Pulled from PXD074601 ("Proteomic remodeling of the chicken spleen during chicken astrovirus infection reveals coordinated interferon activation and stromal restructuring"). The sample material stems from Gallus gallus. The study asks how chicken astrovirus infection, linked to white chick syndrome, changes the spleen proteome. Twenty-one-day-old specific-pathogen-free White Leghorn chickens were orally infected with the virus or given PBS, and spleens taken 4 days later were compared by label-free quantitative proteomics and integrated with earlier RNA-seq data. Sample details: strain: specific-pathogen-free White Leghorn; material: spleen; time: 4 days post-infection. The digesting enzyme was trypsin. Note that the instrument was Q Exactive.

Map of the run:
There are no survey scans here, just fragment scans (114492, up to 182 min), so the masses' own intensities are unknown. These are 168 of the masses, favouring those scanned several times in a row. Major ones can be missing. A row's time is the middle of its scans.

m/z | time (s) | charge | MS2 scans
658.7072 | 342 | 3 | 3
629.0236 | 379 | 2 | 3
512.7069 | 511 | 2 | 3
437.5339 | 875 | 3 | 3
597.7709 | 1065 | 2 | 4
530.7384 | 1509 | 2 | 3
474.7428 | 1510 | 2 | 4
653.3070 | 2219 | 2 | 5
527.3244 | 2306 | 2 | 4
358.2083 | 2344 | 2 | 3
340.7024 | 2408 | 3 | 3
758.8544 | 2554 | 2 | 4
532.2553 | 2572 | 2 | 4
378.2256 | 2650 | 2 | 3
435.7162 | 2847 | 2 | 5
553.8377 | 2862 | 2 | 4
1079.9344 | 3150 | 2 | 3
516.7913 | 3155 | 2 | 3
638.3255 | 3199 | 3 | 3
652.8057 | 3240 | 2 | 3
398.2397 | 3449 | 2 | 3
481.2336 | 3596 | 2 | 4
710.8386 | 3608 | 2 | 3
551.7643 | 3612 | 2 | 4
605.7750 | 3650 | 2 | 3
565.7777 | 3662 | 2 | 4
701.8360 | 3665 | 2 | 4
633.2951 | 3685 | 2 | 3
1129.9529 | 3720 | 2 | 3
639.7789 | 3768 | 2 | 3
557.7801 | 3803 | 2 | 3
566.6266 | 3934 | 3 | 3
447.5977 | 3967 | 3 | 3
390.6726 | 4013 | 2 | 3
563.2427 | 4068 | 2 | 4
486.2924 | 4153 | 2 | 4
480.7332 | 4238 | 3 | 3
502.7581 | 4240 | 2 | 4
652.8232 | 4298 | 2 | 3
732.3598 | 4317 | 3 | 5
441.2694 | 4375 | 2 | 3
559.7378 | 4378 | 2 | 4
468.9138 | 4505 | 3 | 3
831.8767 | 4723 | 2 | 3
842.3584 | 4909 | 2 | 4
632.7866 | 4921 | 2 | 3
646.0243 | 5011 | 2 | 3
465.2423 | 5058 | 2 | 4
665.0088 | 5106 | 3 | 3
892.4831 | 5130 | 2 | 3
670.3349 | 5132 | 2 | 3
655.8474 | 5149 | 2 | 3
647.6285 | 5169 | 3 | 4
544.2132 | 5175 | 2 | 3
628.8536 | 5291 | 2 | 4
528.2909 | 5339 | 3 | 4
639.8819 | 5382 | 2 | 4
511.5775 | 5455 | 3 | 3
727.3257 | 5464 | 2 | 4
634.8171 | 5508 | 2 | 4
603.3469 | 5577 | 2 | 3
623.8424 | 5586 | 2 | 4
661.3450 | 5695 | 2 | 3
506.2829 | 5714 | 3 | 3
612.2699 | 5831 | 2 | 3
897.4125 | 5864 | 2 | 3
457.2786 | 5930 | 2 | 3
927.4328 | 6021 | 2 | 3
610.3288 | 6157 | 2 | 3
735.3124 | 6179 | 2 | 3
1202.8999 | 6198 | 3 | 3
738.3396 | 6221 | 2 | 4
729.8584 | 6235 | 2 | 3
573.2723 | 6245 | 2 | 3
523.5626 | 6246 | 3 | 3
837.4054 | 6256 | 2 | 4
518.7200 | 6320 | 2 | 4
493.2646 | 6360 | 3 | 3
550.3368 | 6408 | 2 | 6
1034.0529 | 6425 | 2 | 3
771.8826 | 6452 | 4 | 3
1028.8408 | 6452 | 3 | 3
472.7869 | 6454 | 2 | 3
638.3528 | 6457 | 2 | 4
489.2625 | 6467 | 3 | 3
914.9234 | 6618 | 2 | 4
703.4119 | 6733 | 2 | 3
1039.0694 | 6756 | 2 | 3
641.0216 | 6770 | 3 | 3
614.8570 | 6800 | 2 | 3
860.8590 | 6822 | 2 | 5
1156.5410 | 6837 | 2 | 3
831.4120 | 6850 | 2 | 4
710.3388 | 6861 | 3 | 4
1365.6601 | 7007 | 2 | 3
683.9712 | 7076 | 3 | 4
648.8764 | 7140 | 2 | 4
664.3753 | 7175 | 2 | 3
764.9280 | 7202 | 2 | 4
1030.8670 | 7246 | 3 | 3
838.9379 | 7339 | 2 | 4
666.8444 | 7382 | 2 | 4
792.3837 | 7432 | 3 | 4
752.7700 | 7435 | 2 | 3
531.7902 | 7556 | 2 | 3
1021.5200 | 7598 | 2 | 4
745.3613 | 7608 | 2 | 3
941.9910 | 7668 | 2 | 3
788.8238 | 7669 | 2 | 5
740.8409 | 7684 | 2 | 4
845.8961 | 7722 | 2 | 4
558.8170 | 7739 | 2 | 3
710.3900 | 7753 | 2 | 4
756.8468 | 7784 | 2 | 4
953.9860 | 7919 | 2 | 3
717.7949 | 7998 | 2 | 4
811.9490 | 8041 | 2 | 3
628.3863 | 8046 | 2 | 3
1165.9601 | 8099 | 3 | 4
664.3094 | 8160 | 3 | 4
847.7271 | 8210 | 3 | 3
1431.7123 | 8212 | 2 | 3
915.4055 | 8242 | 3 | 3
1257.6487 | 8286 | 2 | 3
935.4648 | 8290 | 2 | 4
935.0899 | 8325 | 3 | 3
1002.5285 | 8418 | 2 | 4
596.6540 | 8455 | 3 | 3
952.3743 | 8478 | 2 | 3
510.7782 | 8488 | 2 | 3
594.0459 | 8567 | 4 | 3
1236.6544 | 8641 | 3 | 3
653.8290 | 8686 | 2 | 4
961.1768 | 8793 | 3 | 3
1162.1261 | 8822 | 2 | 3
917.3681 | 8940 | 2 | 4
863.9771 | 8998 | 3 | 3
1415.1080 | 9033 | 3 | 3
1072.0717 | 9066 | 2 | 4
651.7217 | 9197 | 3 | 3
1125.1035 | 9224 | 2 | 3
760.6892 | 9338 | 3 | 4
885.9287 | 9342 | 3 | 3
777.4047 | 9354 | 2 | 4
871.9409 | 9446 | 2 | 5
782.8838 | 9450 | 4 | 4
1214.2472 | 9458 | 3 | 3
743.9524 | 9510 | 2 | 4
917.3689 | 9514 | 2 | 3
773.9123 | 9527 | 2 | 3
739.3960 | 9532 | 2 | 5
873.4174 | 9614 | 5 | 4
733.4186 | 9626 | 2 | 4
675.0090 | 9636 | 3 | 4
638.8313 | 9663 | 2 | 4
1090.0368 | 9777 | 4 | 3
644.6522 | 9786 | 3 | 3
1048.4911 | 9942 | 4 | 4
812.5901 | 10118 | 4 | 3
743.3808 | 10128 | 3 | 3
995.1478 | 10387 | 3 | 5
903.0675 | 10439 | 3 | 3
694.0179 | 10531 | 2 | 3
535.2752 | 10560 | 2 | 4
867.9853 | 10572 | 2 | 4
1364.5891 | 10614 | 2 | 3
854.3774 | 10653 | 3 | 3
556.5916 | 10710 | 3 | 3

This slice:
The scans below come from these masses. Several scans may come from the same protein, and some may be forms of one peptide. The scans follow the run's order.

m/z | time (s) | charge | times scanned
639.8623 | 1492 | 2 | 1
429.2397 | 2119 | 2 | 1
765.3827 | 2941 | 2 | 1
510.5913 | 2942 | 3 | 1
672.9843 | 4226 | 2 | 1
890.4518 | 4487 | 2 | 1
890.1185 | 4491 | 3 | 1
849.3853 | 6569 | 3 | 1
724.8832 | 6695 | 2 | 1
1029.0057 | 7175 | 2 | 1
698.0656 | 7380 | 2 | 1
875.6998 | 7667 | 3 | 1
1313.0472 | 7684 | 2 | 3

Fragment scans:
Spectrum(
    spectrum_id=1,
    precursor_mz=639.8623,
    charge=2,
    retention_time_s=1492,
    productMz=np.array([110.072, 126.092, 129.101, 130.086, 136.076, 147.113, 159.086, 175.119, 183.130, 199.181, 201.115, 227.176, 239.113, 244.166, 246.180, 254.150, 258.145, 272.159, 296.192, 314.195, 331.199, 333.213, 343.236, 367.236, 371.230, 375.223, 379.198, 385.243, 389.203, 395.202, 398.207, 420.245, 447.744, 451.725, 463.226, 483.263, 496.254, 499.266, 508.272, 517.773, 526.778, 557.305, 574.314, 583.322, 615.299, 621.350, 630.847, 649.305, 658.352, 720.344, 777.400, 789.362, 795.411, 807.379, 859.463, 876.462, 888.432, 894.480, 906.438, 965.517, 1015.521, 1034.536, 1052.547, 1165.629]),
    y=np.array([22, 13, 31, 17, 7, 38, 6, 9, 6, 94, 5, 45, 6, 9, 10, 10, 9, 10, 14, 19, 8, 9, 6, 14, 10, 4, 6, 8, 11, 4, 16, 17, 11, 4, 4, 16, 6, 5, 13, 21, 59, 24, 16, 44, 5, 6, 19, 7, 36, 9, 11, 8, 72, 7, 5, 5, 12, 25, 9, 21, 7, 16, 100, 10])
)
Peptide call: LLSKFETERR
How sure: 45%
Fragment ions: 1052.547 is y8, 199.181 is a2, 526.778 is y8 2+, 227.176 is b2, 583.322 is y9 2+, 965.517 is y7, 517.773 is y8-H2O 2+, 314.195 is y2-NH3, 1034.536 is y8-H2O, 483.263 is y7 2+, 574.314 is y9-H2O 2+, 1165.629 is y9, 175.119 is y1

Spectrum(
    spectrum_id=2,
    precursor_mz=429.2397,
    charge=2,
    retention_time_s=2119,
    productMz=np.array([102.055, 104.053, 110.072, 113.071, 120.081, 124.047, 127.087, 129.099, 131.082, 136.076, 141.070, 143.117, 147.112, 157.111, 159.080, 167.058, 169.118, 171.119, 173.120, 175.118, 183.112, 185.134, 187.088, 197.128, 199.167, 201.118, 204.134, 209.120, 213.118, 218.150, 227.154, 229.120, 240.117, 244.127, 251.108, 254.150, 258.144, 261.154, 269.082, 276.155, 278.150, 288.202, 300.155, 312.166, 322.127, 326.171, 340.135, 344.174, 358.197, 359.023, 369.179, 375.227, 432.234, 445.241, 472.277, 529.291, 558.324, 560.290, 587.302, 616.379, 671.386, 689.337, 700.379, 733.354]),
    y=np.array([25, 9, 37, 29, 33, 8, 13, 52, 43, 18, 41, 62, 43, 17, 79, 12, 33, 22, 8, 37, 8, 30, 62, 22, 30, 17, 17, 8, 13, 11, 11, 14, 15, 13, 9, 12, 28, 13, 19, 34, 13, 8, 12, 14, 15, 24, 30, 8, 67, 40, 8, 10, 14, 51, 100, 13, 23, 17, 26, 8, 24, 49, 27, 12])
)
Peptide call: GELLSPNK
How sure: 45%
Fragment ions: 445.241 is y4, 147.112 is y1, 102.055 is immonium E, 558.324 is y5, 261.154 is y2, 244.127 is y2-NH3, 300.155 is b3

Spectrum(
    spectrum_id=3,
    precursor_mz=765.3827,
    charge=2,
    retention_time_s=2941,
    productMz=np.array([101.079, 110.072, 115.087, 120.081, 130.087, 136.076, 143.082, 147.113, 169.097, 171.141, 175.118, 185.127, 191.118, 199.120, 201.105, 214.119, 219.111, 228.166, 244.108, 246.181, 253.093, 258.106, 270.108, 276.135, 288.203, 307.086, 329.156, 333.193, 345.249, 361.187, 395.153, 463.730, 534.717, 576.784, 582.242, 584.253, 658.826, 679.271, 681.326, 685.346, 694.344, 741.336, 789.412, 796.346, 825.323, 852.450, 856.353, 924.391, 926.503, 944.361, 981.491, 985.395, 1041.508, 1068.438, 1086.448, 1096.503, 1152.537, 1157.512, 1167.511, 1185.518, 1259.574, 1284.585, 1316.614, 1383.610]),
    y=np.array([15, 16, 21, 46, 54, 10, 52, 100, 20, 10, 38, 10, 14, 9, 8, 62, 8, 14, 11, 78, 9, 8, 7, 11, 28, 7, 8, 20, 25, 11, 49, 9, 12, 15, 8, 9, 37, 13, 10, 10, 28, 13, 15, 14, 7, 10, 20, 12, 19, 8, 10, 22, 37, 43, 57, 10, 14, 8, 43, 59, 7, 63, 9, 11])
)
Peptide call: AAAFQDHDETVVVK
How sure: 99%
Fragment ions: 147.113 is y1, 246.181 is y2, 1284.585 is b12, 214.119 is b3, 1185.518 is b11, 1086.448 is b10, 130.087 is y1-NH3, 143.082 is b2, 120.081 is immonium F, 1167.511 is b11-H2O, 1068.438 is b10-H2O, 658.826 is y11 2+, 1041.508 is y9, 694.344 is y12 2+, 345.249 is y3, 985.395 is b9, 115.087 is a2, 333.193 is a4, 856.353 is b8, 926.503 is y8, 110.072 is immonium H, 576.784 is y10-NH3 2+, 191.118 is internal AF-CO, 741.336 is b7, 534.717 is b10-H2O 2+, 361.187 is b4, 276.135 is internal FQ, 685.346 is y12-H2O 2+, 253.093 is internal DH, 584.253 is b11-H2O 2+, 219.111 is internal AF

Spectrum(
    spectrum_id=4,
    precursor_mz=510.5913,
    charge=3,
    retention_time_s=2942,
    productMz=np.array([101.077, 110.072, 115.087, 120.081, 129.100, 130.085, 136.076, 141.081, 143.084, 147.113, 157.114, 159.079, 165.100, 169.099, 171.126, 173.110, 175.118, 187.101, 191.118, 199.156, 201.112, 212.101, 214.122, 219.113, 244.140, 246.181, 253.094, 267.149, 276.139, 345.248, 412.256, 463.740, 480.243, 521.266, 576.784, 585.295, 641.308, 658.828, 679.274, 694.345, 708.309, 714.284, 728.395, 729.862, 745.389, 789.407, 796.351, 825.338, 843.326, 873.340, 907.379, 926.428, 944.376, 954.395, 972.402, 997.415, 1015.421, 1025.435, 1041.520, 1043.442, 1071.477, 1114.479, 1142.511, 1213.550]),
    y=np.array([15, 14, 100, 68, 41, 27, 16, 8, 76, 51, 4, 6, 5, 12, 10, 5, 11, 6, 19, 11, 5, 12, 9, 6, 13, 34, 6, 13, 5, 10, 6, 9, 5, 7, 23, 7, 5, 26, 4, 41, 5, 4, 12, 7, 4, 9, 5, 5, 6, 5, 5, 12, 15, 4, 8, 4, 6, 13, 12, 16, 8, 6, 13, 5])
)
The same neutral mass as scan 3, at another charge and at about the same time. The peaks in common include that scan's b2, b3, y1, y2, y3, y9, y11 2+ and y12 2+.
Peptide call: AAAFQDHDETVVVK
How sure: 99%
Fragment ions: 115.087 is a2, 143.084 is b2, 120.081 is immonium F, 147.113 is y1, 694.345 is y12 2+, 246.181 is y2, 130.085 is y1-NH3, 658.828 is y11 2+, 576.784 is y10-NH3 2+, 191.118 is internal AF-CO, 110.072 is immonium H, 1041.520 is y9, 345.248 is y3, 214.122 is b3, 585.295 is y10 2+, 521.266 is y9 2+, 729.862 is y13 2+, 219.113 is internal AF, 253.094 is internal DH

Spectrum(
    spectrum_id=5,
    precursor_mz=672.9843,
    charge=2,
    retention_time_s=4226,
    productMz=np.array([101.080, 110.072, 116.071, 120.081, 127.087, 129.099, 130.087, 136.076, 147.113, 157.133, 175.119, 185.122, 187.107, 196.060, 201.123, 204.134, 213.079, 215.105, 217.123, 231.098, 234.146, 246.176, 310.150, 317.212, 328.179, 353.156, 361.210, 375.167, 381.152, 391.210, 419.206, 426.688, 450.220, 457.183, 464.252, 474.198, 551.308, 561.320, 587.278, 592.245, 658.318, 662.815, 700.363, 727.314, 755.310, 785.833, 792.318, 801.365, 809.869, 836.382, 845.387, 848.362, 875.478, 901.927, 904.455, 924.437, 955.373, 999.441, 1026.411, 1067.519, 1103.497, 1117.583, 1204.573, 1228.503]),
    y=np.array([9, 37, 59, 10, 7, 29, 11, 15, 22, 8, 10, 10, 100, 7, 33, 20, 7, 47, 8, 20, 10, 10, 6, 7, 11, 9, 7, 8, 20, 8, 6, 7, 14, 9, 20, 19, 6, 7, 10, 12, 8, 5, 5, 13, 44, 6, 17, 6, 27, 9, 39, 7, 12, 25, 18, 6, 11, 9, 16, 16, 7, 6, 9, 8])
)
Peptide call: no confident match
Some peaks fit a peptide that may have been co-isolated: DVLAGNDQHYGFLHSESK, 3+, precursor 672.98. Ions: 147.113 is y1, 215.105 is b2, 234.146 is y2, 450.220 is y4, 587.278 is y5, 700.363 is y6, 904.455 is y8, 1067.519 is y9, 1204.573 is y10

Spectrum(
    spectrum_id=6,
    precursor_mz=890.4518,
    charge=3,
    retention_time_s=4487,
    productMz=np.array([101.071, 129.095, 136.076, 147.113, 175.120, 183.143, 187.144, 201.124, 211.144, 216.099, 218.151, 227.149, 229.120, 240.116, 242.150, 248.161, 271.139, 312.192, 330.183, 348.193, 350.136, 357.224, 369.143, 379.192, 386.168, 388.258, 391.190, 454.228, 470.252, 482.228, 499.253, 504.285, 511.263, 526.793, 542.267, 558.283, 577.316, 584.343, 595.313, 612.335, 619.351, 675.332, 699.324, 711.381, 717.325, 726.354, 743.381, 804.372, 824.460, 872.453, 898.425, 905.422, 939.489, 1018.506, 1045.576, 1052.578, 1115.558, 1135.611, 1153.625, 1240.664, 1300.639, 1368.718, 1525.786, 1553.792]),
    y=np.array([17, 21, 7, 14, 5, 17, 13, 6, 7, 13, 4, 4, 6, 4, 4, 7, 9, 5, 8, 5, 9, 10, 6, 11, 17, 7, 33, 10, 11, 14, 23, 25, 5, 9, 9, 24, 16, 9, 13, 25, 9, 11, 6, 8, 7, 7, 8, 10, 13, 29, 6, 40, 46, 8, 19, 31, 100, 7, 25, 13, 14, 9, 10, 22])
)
Peptide call: VTRPQELDLTSQGQPITEEEQAAK at M+1
How sure: 99%
Fragment ions: 1115.558 is y10, 939.489 is b8, 905.422 is y8, 1052.578 is b9, 1153.625 is b10, 558.283 is y10 2+, 1553.792 is b14, 101.071 is immonium Q, 577.316 is b10 2+, 147.113 is y1, 1300.639 is y12, 1240.664 is b11, 216.099 is internal SQ, 824.460 is b7, 675.332 is y6, 470.252 is b8 2+, 804.372 is y7, 357.224 is b3, 1368.718 is b12, 271.139 is internal QAA, 526.793 is b9 2+, 1018.506 is y9, 711.381 is b6, 211.144 is internal PI, 1135.611 is b10-H2O, 699.324 is internal PITEEE, 201.124 is b2, 229.120 is internal LD, 312.192 is internal PIT, 511.263 is internal RPQE, 218.151 is y2

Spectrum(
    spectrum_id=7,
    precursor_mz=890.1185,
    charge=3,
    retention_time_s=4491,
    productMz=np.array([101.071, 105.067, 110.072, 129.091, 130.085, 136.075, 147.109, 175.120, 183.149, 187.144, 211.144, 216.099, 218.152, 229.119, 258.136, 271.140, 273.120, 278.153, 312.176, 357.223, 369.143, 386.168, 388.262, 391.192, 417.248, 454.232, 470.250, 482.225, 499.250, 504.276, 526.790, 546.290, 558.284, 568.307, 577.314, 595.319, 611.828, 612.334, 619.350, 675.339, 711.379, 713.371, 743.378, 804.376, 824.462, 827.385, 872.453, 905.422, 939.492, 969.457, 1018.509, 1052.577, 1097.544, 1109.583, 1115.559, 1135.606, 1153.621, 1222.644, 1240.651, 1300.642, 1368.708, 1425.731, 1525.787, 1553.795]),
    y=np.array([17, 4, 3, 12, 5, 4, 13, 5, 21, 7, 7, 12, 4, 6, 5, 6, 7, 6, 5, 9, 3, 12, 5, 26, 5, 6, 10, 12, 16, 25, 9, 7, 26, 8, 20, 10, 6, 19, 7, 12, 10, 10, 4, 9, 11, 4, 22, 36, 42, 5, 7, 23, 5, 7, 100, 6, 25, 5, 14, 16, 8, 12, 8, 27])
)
Peptide call: VTRPQELDLTSQGQPITEEEQAAK
How sure: 99%
Fragment ions: 1115.559 is y10, 939.492 is b8, 905.422 is y8, 1553.795 is b14, 558.284 is y10 2+, 1153.621 is b10, 1052.577 is b9, 183.149 is internal PI-CO, 577.314 is b10 2+, 101.071 is immonium Q, 1300.642 is y12, 1240.651 is b11, 216.099 is internal SQ, 675.339 is y6, 1425.731 is b13, 824.462 is b7, 470.250 is b8 2+, 713.371 is b13 2+, 711.379 is b6, 526.790 is b9 2+, 357.223 is b3, 804.376 is y7, 1368.708 is b12, 568.307 is b10-H2O 2+, 1018.509 is y9, 546.290 is y5, 211.144 is internal PI, 273.120 is internal SQG, 611.828 is b11-H2O 2+, 271.140 is internal QAA, 1135.606 is b10-H2O, 229.119 is internal LD, 417.248 is y4, 1222.644 is b11-H2O, 130.085 is y1-NH3, 1097.544 is y10-H2O, 218.152 is y2

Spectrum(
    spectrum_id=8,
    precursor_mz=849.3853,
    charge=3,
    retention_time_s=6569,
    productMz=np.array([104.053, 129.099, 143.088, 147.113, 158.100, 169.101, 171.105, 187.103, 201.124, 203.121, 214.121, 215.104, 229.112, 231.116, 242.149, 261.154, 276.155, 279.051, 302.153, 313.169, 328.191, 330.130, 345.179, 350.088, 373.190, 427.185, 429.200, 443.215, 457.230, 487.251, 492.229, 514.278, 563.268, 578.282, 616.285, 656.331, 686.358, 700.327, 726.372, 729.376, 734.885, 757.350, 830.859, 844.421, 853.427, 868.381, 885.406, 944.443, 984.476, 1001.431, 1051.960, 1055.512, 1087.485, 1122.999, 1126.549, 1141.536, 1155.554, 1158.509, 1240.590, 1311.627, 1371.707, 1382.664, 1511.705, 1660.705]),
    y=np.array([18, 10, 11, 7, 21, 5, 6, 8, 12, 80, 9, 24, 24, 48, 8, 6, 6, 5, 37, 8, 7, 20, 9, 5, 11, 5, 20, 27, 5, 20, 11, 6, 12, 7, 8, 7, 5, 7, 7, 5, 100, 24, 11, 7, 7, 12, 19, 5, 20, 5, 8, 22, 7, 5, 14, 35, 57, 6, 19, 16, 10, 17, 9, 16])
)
Peptide call: MVAAATNNLC[Methylthio]EAANAAVQGHASEEK
How sure: 99%
Fragment ions: 203.121 is a2, 231.116 is b2, 302.153 is b3, 757.350 is y7, 1055.512 is y10, 984.476 is y9, 885.406 is y8, 1240.590 is y12, 104.053 is immonium M, 1382.664 is y14, 1660.705 is y16, 1311.627 is y13, 1126.549 is y11, 868.381 is y8-NH3, 563.268 is y5, 373.190 is b4, 492.229 is y4, 830.859 is y16 2+, 214.121 is internal AAA, 1511.705 is y15, 1051.960 is y20 2+, 242.149 is internal VAA, 700.327 is y6, 147.113 is y1, 1087.485 is y21 2+, 1158.509 is y23 2+, 276.155 is y2, 1001.431 is y19 2+, 1122.999 is y22 2+

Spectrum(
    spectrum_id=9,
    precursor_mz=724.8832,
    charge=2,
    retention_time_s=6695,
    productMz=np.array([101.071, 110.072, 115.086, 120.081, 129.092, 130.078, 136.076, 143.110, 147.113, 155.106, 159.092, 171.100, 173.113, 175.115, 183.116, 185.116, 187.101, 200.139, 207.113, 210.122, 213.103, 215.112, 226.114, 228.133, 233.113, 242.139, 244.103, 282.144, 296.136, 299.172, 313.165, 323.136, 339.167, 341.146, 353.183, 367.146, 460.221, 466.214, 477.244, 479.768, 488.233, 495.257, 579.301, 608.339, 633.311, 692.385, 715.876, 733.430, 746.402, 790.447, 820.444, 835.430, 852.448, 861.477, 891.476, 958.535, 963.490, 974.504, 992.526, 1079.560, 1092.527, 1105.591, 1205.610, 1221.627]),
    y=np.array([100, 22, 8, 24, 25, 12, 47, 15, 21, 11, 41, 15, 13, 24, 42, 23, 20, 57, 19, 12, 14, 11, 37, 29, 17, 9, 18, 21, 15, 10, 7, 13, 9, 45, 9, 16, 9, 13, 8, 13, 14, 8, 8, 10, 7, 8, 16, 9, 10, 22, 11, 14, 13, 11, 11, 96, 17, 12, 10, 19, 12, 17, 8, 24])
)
Peptide call: QVAASTAQLLVAC[Methylthio]K
How sure: 99%
Fragment ions: 101.071 is a1, 200.139 is a2, 228.133 is b2, 1221.627 is y12, 147.113 is y1, 282.144 is b3-NH3, 1079.560 is y10, 715.876 is precursor-H2O 2+, 367.146 is y3, 852.448 is b9-H2O, 466.214 is y4, 210.122 is b2-H2O, 974.504 is y9-H2O, 891.476 is y8, 820.444 is y7, 299.172 is b3, 992.526 is y9, 353.183 is b4-NH3, 579.301 is y5, 692.385 is y6
Looks chimeric with: DPQFPAGPTALGFK, 2+, precursor 723.38. Ions: 341.146 is b3, 790.447 is y8, 861.477 is y9, 958.535 is y10

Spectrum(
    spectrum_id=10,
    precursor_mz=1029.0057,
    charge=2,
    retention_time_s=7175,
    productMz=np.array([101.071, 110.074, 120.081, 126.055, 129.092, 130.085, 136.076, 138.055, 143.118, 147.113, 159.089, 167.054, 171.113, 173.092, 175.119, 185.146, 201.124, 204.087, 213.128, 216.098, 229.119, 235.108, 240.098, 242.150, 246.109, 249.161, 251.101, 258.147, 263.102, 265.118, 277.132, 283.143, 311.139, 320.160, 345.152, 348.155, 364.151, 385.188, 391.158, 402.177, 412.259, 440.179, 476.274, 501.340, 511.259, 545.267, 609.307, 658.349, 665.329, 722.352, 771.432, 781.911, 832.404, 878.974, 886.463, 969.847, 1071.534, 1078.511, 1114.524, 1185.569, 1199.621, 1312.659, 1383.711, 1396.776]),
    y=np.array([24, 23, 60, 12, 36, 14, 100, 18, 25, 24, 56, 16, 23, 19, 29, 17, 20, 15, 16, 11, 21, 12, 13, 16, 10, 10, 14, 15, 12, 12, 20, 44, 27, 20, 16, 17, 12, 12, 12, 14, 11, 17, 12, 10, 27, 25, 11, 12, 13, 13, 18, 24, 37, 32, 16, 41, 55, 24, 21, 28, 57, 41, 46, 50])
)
Peptide call: YFEAYALQGQDILGSPER
How sure: 99%
Fragment ions: 136.076 is immonium Y, 120.081 is immonium F, 1071.534 is y10, 1383.711 is y13, 283.143 is a2, 175.119 is y1, 311.139 is b2, 545.267 is y5, 101.071 is immonium Q, 771.432 is y7, 348.155 is internal FEA, 440.179 is b3, 886.463 is y8, 258.147 is internal LGS, 364.151 is internal EAY, 658.349 is y6

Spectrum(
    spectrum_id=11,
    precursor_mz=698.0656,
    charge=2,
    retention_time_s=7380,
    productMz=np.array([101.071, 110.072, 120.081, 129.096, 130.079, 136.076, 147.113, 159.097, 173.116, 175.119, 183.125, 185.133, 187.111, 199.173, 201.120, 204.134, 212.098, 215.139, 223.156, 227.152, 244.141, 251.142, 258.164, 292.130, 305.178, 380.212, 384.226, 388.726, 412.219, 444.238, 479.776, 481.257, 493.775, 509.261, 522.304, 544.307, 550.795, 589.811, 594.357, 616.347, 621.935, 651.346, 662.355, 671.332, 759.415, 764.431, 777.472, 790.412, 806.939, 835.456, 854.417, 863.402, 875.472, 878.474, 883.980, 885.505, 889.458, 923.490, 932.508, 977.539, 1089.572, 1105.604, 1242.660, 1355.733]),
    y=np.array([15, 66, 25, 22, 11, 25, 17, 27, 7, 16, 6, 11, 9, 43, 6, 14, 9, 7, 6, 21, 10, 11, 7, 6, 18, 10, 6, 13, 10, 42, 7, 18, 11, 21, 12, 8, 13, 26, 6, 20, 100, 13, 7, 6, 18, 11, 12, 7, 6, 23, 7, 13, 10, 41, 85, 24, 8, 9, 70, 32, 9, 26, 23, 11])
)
Peptide call: unassigned
Some peaks fit a peptide that may have been co-isolated: IIPPGSGIIHQVNLEYLAR, 3+, precursor 697.40. Ions: 175.119 is y1, 522.304 is y4, 651.346 is y5, 764.431 is y6, 878.474 is y7, 977.539 is y8, 1105.604 is y9, 1242.660 is y10

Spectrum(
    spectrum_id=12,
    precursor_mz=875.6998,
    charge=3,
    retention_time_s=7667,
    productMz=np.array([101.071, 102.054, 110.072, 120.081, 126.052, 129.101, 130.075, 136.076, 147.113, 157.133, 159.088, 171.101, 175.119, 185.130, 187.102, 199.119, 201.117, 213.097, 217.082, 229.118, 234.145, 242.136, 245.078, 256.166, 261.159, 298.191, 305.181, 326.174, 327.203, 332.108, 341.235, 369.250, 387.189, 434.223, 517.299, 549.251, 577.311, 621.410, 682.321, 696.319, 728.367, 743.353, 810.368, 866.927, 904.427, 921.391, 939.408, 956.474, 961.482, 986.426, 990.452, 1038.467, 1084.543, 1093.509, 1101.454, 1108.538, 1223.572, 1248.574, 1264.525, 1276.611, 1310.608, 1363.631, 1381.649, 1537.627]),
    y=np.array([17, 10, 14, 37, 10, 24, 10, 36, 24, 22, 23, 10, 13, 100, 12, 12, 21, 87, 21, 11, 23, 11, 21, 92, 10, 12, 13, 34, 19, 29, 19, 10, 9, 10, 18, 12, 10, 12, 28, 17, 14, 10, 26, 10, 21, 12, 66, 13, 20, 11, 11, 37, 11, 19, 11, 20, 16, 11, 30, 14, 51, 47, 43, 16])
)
Peptide call: SEDIDEEDDDVPDLVENFDEASK
How sure: 99%
Fragment ions: 939.408 is y8, 1363.631 is y12, 120.081 is immonium F, 1038.467 is y9, 332.108 is b3, 682.321 is y12 2+, 810.368 is y7, 129.101 is y1-H2O, 147.113 is y1, 234.145 is y2, 217.082 is b2, 696.319 is y6, 305.181 is y3, 549.251 is y5, 921.391 is y8-H2O, 1248.574 is y11-H2O, 434.223 is y4, 102.054 is immonium E
Looks chimeric with: RAEVSNAIDQYVTGTIGEDEDLVK, 3+, precursor 874.77. Ions: 728.367 is b7, 904.427 is y8, 956.474 is b9, 1084.543 is b10

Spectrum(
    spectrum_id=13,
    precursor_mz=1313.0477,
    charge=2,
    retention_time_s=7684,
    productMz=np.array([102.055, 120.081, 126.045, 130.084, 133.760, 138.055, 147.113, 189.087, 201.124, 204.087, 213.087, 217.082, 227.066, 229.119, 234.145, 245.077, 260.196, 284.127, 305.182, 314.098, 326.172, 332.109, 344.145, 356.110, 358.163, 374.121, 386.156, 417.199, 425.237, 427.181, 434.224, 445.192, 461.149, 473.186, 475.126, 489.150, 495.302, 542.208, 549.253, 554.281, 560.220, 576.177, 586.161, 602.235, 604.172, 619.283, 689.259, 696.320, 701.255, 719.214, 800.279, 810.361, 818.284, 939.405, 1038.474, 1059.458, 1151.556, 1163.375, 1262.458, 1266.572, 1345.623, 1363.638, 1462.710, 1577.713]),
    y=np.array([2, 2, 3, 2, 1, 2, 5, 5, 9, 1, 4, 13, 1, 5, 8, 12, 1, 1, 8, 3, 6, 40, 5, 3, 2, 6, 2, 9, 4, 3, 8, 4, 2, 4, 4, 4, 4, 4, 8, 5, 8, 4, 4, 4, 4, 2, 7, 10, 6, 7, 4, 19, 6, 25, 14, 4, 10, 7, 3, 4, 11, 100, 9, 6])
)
The same neutral mass as scan 12, in a different charge state and at about the same time. Shared peaks include that scan's y3, y4, y5, y6, y7, y8, y9 and y12.
Peptide call: SEDIDEEDDDVPDLVENFDEASK
How sure: 99%
Fragment ions: 1363.638 is y12, 332.109 is b3, 939.405 is y8, 810.361 is y7, 1038.474 is y9, 217.082 is b2, 245.077 is internal ED, 1345.623 is y12-H2O, 1151.556 is y10, 696.320 is y6, 1462.710 is y13, 417.199 is y4-NH3, 201.124 is internal DI-CO, 305.182 is y3, 560.220 is b5, 549.253 is y5, 434.224 is y4, 234.145 is y2, 1163.375 is b10, 689.259 is b6, 326.172 is internal PDL, 374.121 is internal DEE, 189.087 is a2, 554.281 is internal PDLVE, 147.113 is y1, 229.119 is internal DI, 344.145 is internal DID, 425.237 is internal VPDL, 473.186 is internal EDID, 542.208 is b5-H2O, 489.150 is internal DEED, 445.192 is b4, 1266.572 is y11, 213.087 is internal PD, 1262.458 is b11, 427.181 is b4-H2O, 314.098 is b3-H2O, 356.110 is internal DEE-H2O, 120.081 is immonium F, 358.163 is internal EDI, 102.055 is immonium E, 130.084 is y1-NH3, 227.066 is internal ED-H2O

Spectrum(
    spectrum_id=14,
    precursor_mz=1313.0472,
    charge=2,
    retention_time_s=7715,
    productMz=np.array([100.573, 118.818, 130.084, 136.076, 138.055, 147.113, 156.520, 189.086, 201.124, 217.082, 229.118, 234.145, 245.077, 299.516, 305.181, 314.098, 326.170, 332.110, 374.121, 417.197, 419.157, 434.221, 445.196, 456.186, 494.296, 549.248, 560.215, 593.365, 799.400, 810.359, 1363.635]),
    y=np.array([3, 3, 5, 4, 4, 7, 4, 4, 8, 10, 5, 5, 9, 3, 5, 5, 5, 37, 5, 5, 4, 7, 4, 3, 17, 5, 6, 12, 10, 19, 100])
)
Same precursor as scan 13. Recurring here: scan 13's b5, y1, y2, y3, y4, y5, y7 and y12.
Peptide call: SEDIDEEDDDVPDLVENFDEASK
How sure: 99%
Fragment ions: 1363.635 is y12, 332.110 is b3, 810.359 is y7, 217.082 is b2, 245.077 is internal ED, 201.124 is internal DI-CO, 147.113 is y1, 434.221 is y4, 560.215 is b5, 234.145 is y2, 549.248 is y5, 229.118 is internal DI, 374.121 is internal DEE, 326.170 is internal PDL, 417.197 is y4-NH3, 314.098 is b3-H2O, 305.181 is y3, 130.084 is y1-NH3, 445.196 is b4, 189.086 is a2

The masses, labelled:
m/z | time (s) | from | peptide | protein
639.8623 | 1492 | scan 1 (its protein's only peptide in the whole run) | LLSKFETERR (only a guess) | INPP4B, if the peptide is right (rests on one peptide)
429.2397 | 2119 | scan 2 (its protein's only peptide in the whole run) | GELLSPNK (only a guess) | PAFAH1B2, if the peptide is right (rests on one peptide)
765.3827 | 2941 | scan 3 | AAAFQDHDETVVVK | TLN1
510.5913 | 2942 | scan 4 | AAAFQDHDETVVVK | TLN1
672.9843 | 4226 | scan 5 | unknown | -
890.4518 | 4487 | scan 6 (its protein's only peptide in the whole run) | VTRPQELDLTSQGQPITEEEQAAK at M+1 | RAPH1 (rests on one peptide)
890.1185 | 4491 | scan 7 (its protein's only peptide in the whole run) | VTRPQELDLTSQGQPITEEEQAAK | RAPH1 (rests on one peptide)
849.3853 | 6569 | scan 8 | MVAAATNNLC[Methylthio]EAANAAVQGHASEEK | TLN1
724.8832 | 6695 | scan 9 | QVAASTAQLLVAC[Methylthio]K | TLN1
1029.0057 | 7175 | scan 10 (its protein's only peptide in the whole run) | YFEAYALQGQDILGSPER | PRIM1 (rests on one peptide)
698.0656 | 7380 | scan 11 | unknown | -
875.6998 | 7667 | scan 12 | SEDIDEEDDDVPDLVENFDEASK | BTF3L4
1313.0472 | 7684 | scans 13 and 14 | SEDIDEEDDDVPDLVENFDEASK | BTF3L4

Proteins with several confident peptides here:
- Scans 3, 4, 8 and 9: 3 peptides of Talin-1 (TLN1, P54939). These scans cover residues 2398-2422, 2429-2442 and 2476-2489 of its 2541 residues.